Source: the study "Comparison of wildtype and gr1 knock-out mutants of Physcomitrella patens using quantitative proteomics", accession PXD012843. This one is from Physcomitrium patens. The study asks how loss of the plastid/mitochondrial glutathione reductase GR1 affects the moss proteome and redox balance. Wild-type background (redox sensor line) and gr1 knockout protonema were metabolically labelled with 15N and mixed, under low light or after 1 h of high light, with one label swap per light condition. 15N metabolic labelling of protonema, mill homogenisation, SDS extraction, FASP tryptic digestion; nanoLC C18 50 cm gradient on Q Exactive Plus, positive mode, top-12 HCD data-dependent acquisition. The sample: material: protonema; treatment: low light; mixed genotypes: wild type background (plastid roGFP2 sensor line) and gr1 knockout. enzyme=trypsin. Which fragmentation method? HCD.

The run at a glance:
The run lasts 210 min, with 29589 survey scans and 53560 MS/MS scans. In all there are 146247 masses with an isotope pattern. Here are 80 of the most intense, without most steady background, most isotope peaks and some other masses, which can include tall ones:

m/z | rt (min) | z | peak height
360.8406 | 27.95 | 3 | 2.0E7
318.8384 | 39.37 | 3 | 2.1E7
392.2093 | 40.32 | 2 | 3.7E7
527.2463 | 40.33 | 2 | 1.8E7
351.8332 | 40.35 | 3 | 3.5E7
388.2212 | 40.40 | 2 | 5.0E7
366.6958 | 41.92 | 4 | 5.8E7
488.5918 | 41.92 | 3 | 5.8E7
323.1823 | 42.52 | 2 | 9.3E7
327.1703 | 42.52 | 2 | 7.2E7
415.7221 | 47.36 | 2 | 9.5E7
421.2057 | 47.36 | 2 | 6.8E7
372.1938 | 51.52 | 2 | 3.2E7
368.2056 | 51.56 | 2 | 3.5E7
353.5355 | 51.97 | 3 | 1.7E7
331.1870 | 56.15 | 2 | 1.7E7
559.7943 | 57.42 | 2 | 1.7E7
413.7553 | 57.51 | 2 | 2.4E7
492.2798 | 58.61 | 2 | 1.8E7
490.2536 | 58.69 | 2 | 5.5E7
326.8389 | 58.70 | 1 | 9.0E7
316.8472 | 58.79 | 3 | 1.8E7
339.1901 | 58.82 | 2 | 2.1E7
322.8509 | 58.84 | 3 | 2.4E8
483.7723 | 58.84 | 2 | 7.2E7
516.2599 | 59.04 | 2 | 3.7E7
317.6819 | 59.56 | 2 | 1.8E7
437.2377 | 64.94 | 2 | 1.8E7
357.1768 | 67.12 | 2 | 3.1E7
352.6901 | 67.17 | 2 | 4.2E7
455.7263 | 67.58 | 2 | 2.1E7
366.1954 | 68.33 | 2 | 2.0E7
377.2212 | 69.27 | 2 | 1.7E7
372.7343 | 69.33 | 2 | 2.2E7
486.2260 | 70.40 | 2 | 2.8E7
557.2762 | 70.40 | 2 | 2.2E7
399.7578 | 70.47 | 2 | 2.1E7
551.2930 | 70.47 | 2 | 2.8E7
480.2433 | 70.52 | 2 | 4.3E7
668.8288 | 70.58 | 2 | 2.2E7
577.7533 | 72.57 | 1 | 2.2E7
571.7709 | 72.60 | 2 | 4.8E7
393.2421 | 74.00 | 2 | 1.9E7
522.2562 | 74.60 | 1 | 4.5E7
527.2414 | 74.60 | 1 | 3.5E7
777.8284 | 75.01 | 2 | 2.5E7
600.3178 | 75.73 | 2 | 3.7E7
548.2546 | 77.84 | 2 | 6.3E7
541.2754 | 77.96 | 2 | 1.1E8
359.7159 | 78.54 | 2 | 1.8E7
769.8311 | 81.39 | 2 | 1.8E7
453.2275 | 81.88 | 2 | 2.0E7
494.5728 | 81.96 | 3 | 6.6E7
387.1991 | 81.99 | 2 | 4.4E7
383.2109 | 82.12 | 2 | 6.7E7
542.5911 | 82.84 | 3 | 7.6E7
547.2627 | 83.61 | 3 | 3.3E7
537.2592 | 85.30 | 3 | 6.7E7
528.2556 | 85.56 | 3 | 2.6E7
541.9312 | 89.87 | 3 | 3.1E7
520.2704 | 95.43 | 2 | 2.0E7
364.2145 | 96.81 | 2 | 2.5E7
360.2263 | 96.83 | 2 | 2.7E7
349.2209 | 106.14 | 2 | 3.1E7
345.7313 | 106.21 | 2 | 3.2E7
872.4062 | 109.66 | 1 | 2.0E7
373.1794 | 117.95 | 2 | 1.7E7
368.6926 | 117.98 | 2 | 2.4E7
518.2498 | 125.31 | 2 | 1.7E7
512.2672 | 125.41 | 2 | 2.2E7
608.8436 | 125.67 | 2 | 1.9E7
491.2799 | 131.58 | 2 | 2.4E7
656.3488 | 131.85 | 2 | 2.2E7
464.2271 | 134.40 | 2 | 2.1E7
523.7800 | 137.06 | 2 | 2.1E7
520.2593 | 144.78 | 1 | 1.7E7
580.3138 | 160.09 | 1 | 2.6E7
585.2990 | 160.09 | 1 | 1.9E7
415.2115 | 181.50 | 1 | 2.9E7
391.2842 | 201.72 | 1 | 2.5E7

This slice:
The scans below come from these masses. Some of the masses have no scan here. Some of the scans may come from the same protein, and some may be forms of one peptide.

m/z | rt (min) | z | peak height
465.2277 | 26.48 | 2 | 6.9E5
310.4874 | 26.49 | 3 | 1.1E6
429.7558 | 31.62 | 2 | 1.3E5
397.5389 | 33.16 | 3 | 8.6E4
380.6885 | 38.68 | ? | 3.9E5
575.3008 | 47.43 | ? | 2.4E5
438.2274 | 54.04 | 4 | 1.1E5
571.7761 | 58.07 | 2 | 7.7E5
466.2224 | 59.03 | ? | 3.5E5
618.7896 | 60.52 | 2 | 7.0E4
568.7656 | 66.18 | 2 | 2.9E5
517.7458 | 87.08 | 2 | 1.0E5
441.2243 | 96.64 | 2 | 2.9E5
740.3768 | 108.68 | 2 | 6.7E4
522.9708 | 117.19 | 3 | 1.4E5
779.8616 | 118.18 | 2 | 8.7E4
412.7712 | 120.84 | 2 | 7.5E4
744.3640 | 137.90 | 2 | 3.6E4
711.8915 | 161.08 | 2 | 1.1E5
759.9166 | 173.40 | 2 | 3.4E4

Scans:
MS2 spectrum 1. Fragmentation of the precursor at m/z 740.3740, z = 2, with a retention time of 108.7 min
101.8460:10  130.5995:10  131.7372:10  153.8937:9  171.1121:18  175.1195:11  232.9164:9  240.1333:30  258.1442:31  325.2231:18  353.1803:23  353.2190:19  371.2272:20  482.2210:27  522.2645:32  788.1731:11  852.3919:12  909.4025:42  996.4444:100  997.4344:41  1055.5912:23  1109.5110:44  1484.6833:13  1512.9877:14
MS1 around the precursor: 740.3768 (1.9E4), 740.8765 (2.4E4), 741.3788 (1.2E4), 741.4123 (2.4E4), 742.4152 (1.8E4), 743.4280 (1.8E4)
Peak identities: y(1) +R = 175.1195, y(4) +PSY = 522.2645, y(9) = 909.4025, y(11) +LS = 1109.5110, b(2) +IG = 171.1121, b(3) +S = 258.1442, b(4) +I = 371.2272, b(3)-H2O = 240.1333, b(4)-H2O = 353.2190
Candidates: {"IGSILSGGGSEPSYR": 0.99}

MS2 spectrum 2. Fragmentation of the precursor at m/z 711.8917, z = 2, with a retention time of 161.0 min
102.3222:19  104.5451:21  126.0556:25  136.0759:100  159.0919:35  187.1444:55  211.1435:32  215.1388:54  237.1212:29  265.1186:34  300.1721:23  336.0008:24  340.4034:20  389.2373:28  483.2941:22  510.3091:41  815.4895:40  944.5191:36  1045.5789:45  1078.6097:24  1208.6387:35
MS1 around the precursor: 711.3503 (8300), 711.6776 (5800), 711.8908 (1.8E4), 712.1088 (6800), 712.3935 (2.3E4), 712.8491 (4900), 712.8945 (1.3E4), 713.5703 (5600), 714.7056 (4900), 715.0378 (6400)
Peak identities: y(3) +LEK = 389.2373, y(7) = 815.4895, y(8) +E = 944.5191, y(9) +T = 1045.5789, y(10) +Y = 1208.6387, b(2) +IT = 215.1388, a(2) = 187.1444, int(TY-CO) = 237.1212, int(TY) = 265.1186, imm. Y = 136.0759
Candidates: {"ITYTEAIEILEK": 0.90}

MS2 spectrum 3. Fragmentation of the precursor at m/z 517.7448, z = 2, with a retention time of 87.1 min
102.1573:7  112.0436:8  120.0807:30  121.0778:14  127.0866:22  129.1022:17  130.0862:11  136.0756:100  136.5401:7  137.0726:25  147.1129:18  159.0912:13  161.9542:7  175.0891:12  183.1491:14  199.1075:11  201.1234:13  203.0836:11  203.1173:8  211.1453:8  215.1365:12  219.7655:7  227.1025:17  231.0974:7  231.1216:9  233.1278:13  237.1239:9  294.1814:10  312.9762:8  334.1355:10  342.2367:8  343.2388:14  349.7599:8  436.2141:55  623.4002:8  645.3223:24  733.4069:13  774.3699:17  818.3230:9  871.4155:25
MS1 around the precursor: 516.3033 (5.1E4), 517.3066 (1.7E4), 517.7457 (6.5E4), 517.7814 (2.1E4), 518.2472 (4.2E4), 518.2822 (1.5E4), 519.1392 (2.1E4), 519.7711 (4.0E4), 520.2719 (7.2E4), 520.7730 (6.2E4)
Peak identities: y(1) +K = 147.1129, y(2) +F = 294.1814, y(5) +YST = 645.3223, y(6) +E = 774.3699, y(7) +P = 871.4155, y(7)^2 = 436.2141, y(1)-H2O = 129.1022, y(1)-NH3 = 130.0862, a(2) = 233.1278, int(PE-CO) = 199.1075, int(PE) = 227.1025, imm. F = 120.0807, imm. Y = 136.0756
Candidates: {"YPEYSTFK": 0.90}

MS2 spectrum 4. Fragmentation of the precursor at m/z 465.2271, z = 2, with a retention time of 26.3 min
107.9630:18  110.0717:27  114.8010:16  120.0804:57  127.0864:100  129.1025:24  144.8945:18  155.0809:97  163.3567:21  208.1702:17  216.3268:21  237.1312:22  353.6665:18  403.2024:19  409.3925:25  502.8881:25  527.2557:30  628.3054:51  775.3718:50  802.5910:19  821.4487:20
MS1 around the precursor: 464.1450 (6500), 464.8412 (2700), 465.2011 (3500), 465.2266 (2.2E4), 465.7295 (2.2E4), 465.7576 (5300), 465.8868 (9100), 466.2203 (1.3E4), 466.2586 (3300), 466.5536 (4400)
Peak identities: y(5) = 527.2557, y(6) +T = 628.3054, y(7) +F = 775.3718, b(2) +GP = 155.0809, b(4) +FT = 403.2024, y(1)-H2O = 129.1025, a(2) = 127.0864, imm. H = 110.0717, imm. F = 120.0804
Candidates: {"GPFTGEGHK": 0.90}

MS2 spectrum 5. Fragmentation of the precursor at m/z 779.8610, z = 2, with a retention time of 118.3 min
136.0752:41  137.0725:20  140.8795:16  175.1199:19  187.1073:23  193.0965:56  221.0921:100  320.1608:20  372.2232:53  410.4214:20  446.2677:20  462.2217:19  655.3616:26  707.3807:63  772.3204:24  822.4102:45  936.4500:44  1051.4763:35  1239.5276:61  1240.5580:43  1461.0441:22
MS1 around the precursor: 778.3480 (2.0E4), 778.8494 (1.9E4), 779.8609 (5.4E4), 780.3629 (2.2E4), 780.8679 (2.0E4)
Peak identities: y(1) +R = 175.1199, y(4) +ASI = 446.2677, y(7) +GGF = 707.3807, y(8) +N[Deamidated] = 822.4102, y(9) +N = 936.4500, y(10) +D = 1051.4763, b(2) +GY = 221.0921, b(3) +V = 320.1608, a(2) = 193.0965, int(VS) = 187.1073, imm. Y = 136.0752
Candidates: {"GYVSTDNN[Deamidated]GGFASIR": 0.99}

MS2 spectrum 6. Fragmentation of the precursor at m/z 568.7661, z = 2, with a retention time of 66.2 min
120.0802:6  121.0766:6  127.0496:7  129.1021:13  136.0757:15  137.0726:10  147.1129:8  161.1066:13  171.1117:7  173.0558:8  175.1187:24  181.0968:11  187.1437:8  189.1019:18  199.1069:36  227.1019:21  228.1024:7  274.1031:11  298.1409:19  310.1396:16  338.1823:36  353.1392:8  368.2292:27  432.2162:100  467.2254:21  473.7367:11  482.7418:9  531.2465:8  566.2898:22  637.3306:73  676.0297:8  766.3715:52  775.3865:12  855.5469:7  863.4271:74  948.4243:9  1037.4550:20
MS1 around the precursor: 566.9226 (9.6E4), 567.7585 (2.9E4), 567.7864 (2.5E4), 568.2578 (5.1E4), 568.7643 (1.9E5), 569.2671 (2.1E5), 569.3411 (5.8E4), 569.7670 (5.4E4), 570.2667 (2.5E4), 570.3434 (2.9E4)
Peak identities: y(1) +R = 175.1187, y(2) +Y = 338.1823, y(3) +E = 467.2254, y(4) +V = 566.2898, y(5) +A = 637.3306, y(6) +E = 766.3715, y(7) +P = 863.4271, y(7)^2 = 432.2162, y(8)^2 +T = 482.7418, b(2) +GD = 173.0558, b(3) +T = 274.1031, y(8)-H2O^2 = 473.7367, y(9)-H2O^2 = 531.2465, int(AV) = 171.1117, int(TP-H2O) = 181.0968, int(TP) = 199.1069, int(PE) = 227.1019, int(PEA) = 298.1409, imm. Y = 136.0757, int(PE) iso1 = 228.1024
Candidates: {"GDTPEAVEYR": 0.99}

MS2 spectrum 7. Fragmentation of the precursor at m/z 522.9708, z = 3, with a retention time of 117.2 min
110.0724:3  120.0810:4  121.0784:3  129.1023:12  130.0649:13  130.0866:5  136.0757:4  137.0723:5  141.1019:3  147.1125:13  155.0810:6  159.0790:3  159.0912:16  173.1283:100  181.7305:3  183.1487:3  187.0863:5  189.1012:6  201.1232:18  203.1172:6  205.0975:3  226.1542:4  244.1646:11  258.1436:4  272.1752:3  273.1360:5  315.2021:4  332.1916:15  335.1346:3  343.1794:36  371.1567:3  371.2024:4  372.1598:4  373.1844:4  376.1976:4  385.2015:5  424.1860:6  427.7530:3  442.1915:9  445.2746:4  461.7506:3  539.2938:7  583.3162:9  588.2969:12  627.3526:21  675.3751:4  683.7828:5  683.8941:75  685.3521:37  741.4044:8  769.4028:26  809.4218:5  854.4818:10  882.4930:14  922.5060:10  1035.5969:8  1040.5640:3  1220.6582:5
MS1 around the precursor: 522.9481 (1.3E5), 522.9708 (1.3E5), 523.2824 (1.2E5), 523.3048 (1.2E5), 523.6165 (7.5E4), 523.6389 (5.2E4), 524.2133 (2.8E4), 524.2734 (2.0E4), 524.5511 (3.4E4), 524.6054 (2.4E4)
Peak identities: y(1) +K = 147.1125, y(3) +GQ = 332.1916, y(4) +I = 445.2746, y(11) = 1040.5640, y(13)^2 +GR = 627.3526, y(14)^2 +L = 683.8941, b(2) +SI = 201.1232, y(1)-H2O = 129.1023, y(1)-NH3 = 130.0866, y(2)-NH3 = 258.1436, y(14)-NH3^2 = 675.3751, a(2) = 173.1283
Candidates: {"SILGRPDGGVGLIGQK": 0.90}
Another precursor seems to contribute: TDRPLWLPGSEAPK, charge 3, m/z 522.95; its peaks: y(2) = 244.1646, y(3) = 315.2021, b(3) = 373.1844, b(5) = 583.3162, y(6) = 588.2969, y(7) = 685.3521, b(6) = 769.4028

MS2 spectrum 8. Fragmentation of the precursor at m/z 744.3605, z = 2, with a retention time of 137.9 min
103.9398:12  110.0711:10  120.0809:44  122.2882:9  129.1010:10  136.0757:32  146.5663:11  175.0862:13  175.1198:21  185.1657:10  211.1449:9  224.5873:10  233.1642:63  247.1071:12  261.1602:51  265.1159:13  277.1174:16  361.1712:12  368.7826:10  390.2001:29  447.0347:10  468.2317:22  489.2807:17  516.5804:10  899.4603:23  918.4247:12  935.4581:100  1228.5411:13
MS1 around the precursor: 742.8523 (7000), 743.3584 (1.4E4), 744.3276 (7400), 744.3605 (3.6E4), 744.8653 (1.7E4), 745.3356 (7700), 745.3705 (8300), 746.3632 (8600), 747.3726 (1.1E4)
Peak identities: y(1) +R = 175.1198, y(4) +NSL = 489.2807, y(8) = 935.4581, y(8)^2 = 468.2317, b(2) +LF = 261.1602, b(3) +E = 390.2001, y(8)-NH3 = 918.4247, a(2) = 233.1642, int(FE) = 277.1174, imm. F = 120.0809, imm. Y = 136.0757
Candidates: {"LFEYPYADNSLR": 0.90}

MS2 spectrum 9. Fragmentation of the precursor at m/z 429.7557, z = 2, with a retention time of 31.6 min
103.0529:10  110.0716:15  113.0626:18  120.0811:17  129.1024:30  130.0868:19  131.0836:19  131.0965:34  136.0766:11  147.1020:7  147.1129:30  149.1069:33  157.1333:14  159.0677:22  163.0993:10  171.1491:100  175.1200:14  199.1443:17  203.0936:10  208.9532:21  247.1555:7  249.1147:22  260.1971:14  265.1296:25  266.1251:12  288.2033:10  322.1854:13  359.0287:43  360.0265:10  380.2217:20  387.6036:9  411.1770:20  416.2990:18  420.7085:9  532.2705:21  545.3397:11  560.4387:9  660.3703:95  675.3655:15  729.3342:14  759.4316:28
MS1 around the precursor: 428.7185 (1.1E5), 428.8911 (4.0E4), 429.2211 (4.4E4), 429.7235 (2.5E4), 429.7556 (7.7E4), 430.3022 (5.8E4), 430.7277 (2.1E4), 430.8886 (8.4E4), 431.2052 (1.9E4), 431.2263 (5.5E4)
Peak identities: y(1) +K = 147.1129, y(3) +LR = 416.2990, y(4) +E = 545.3397, y(5) +D = 660.3703, y(6) +V = 759.4316, y(6)^2 = 380.2217, b(2) +VV = 199.1443, y(1)-H2O = 129.1024, y(1)-NH3 = 130.0868, a(2) = 171.1491
Candidates: {"VVDELRK": 0.98}

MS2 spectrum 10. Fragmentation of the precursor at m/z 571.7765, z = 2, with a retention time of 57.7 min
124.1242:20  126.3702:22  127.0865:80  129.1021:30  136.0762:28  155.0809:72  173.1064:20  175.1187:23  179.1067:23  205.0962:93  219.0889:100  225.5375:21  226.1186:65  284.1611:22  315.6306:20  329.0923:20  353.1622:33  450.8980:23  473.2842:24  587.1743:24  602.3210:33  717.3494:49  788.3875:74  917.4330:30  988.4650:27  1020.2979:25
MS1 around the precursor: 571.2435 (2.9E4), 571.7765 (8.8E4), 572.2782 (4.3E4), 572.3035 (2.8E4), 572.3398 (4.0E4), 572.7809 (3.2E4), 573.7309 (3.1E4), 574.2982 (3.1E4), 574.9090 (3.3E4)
Peak identities: y(1) +R = 175.1187, y(4) +LNA = 473.2842, y(5) +E = 602.3210, y(6) +D = 717.3494, y(7) +A = 788.3875, y(8) +E = 917.4330, y(9) +A = 988.4650, b(2) +GP = 155.0809, b(3) +A = 226.1186, a(2) = 127.0865
Candidates: {"GPAEADELNAR": 0.99}

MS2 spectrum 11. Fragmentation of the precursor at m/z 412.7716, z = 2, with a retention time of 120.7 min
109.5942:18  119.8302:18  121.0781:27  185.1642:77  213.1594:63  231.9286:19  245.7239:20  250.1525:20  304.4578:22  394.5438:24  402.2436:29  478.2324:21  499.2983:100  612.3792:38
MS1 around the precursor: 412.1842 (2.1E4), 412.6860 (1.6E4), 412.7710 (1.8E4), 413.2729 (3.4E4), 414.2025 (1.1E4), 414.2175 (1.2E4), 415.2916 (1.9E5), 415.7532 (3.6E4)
Peak identities: y(4) = 402.2436, y(5) +P = 499.2983, y(5)^2 = 250.1525, y(6) +L = 612.3792, b(2) +VI = 213.1594, a(2) = 185.1642
Candidates: {"VILPGLGR": 0.90}

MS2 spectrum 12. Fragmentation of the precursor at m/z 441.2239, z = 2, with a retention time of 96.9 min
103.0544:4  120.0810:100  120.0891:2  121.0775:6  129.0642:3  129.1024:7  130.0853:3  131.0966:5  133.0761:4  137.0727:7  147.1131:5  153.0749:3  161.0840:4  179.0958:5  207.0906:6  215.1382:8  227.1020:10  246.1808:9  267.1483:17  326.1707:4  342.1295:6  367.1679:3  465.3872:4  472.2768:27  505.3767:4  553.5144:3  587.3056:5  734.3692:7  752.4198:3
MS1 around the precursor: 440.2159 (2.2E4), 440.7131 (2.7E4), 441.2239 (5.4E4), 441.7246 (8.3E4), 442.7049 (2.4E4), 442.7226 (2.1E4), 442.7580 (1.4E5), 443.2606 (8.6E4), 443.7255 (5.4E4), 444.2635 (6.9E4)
Peak identities: y(1) +K = 147.1131, y(2) +V = 246.1808, y(4) +PE = 472.2768, y(5) +D = 587.3056, y(6) +F = 734.3692, y(1)-H2O = 129.1024, y(1)-NH3 = 130.0853, a(2) = 267.1483, int(PE) = 227.1020, int(PEV) = 326.1707, int(DPE) = 342.1295, imm. F = 120.0810
Candidates: {"FFDPEVK": 0.99}

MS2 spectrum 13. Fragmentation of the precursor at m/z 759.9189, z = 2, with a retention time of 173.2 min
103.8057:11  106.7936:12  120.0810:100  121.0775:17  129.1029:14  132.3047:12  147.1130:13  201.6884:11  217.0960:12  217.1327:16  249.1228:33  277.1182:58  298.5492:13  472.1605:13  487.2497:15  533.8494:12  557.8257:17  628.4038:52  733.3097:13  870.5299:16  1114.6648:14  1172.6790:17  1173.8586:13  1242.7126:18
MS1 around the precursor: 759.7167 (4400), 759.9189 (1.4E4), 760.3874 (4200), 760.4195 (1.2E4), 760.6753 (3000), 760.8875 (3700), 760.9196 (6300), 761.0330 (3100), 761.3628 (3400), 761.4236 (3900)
Peak identities: y(1) +K = 147.1130, y(6) = 628.4038, y(8) +EL = 870.5299, y(10)^2 +PF = 557.8257, y(12) +AG = 1242.7126, b(2) +FE = 277.1182, y(1)-H2O = 129.1029, a(2) = 249.1228, imm. F = 120.0810
Candidates: {"FEAGPFELPIASIK": 0.90}

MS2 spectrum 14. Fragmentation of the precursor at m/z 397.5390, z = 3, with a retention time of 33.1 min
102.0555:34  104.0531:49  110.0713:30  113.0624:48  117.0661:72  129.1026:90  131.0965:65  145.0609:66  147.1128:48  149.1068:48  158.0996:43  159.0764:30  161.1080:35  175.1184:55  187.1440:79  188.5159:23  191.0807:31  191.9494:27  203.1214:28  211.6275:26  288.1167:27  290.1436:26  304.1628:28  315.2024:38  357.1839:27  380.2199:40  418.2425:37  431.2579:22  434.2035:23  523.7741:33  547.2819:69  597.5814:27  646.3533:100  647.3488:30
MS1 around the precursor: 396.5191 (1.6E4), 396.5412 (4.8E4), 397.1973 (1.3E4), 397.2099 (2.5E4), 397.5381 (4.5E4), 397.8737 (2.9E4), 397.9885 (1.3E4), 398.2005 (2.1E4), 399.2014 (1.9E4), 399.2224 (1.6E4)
Peak identities: y(1) +R = 175.1184, y(2) +D = 290.1436, y(3) +K = 418.2425, y(4) +E = 547.2819, y(5) +V = 646.3533, y(6)^2 +I = 380.2199, y(9)^2 +GET = 523.7741, b(2) +GS = 145.0609, a(2) = 117.0661, int(GET) = 288.1167, imm. E = 102.0555
Candidates: {"GSGETIVEKDR": 0.99}

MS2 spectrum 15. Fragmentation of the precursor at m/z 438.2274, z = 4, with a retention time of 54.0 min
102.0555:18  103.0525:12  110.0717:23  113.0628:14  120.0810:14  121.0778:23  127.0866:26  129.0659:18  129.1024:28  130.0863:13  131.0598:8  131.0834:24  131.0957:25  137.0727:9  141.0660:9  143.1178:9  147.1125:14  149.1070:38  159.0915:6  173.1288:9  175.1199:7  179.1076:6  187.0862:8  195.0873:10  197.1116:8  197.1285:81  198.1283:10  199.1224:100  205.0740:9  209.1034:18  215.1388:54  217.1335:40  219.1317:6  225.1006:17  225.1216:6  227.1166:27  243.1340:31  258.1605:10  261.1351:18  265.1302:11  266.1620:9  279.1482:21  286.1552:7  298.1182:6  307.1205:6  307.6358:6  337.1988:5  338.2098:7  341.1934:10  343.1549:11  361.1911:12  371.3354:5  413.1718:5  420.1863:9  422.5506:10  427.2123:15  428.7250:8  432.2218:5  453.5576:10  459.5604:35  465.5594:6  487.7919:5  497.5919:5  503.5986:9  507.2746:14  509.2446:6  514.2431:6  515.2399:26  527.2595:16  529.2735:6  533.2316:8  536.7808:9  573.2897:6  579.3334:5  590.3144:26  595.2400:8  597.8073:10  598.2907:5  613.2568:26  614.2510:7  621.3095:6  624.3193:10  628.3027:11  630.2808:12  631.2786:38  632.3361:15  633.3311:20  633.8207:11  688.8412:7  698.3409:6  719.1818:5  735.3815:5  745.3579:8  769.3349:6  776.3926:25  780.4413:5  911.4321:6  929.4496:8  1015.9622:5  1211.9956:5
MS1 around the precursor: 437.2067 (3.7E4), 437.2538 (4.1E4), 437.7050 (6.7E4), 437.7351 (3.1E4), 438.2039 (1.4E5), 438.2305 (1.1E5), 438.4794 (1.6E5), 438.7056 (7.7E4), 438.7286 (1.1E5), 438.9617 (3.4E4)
Peak identities: y(1) +K = 147.1125, y(3) +GH = 341.1934, y(5) +GE = 527.2595, y(6) +T = 628.3027, y(9) +GPF = 929.4496, y(10)^2 +K = 529.2735, y(11)^2 +H = 597.8073, y(12)^2 +A = 633.3311, y(12)^3 = 422.5506, y(13)^3 +E = 465.5594, b(2) +EI = 243.1340, y(1)-H2O = 129.1024, y(1)-NH3 = 130.0863, y(2)-H2O = 266.1620, y(5)-H2O = 509.2446, y(9)-H2O = 911.4321, y(12)-H2O^2 = 624.3193, y(13)-H2O^2 = 688.8412, b(2)-H2O = 225.1216, b(3)-H2O = 338.2098, a(1) = 102.0555, a(2) = 215.1388, int(AHK) = 337.1988, imm. H = 110.0717, imm. F = 120.0810
Candidates: {"EILEAHKGPFTGEGHK": 0.99}

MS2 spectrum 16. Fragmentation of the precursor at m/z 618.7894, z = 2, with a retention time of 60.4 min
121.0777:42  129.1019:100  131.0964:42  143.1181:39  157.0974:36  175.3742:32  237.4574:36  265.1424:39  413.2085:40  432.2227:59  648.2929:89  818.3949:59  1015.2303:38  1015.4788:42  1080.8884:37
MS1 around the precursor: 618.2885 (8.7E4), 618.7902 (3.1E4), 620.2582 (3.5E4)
Peak identities: y(4) = 432.2227, y(6) +TD = 648.2929, y(8) +GL = 818.3949, b(2) +GV = 157.0974, y(11)-CH4SO = 1015.4788, a(2) = 129.1019
Candidates: {"GVGGM[Oxidation]GLTDAGER via the M+1 peak": 0.90}

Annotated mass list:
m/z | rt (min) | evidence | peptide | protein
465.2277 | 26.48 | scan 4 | GPFTGEGHK | psaA
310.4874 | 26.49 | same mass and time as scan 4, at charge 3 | GPFTGEGHK | psaA
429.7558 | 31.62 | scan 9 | VVDELRK | NAD(P)-binding domain-containing protein (A9RF95)
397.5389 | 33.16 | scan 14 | GSGETIVEKDR | DnaJ-like protein (A0A2K1INS2)
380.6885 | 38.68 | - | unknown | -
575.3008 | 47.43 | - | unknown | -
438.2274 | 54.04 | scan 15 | EILEAHKGPFTGEGHK | psaA
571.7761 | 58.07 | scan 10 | GPAEADELNAR | Glucose-6-phosphate 1-dehydrogenase (A9TFZ3)
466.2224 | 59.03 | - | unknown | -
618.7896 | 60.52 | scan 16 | GVGGM[Oxidation]GLTDAGER via the M+1 peak | asparagine--tRNA ligase (A0A2K1JPT8)
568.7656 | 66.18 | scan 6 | GDTPEAVEYR | NAD(P)-binding domain-containing protein (A9RF95)
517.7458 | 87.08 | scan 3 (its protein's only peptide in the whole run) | YPEYSTFK | FAS1 domain-containing protein (A0A2K1K9R6) (rests on one peptide)
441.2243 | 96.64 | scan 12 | FFDPEVK | NAD(P)-binding domain-containing protein (A9RF95)
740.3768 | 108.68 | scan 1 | IGSILSGGGSEPSYR | beta-glucosidase (A0A2K1KDT4)
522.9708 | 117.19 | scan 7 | SILGRPDGGVGLIGQK | asparagine--tRNA ligase (A0A2K1JPT8)
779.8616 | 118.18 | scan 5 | GYVSTDNN[Deamidated]GGFASIR | NAD(P)-binding domain-containing protein (A9RF95)
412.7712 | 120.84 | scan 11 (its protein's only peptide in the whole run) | VILPGLGR | tRNA-binding domain-containing protein (A0A2K1L6P8) (rests on one peptide)
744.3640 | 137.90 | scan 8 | LFEYPYADNSLR | beta-glucosidase (A0A2K1KDT4)
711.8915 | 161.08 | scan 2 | ITYTEAIEILEK | asparagine--tRNA ligase (A0A2K1JPT8)
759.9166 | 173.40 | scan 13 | FEAGPFELPIASIK | NAD(P)-binding domain-containing protein (A9RF95)

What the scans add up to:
- Scans 1 and 8: 2 peptides of beta-glucosidase (LOC112284018, A0A2K1KDT4). These scans cover residues 77-91 and 383-394 of its 629 residues.
- Scans 2, 7 and 16: 3 peptides of asparagine--tRNA ligase (LOC112289564, A0A2K1JPT8). These scans cover residues 10-22, 51-66 and 427-438 of its 583 residues.
- Scans 4 and 15: 2 peptides of Photosystem I P700 chlorophyll a apoprotein A1 (psaA, Q8MFA3). These scans cover residues 321-336 of its 750 residues.
- Scans 5, 6, 9, 12 and 13: 5 peptides of NAD(P)-binding domain-containing protein (LOC112278073, A9RF95). These scans cover residues 131-137, 211-227, 297-311 and 414-427 of its 591 residues.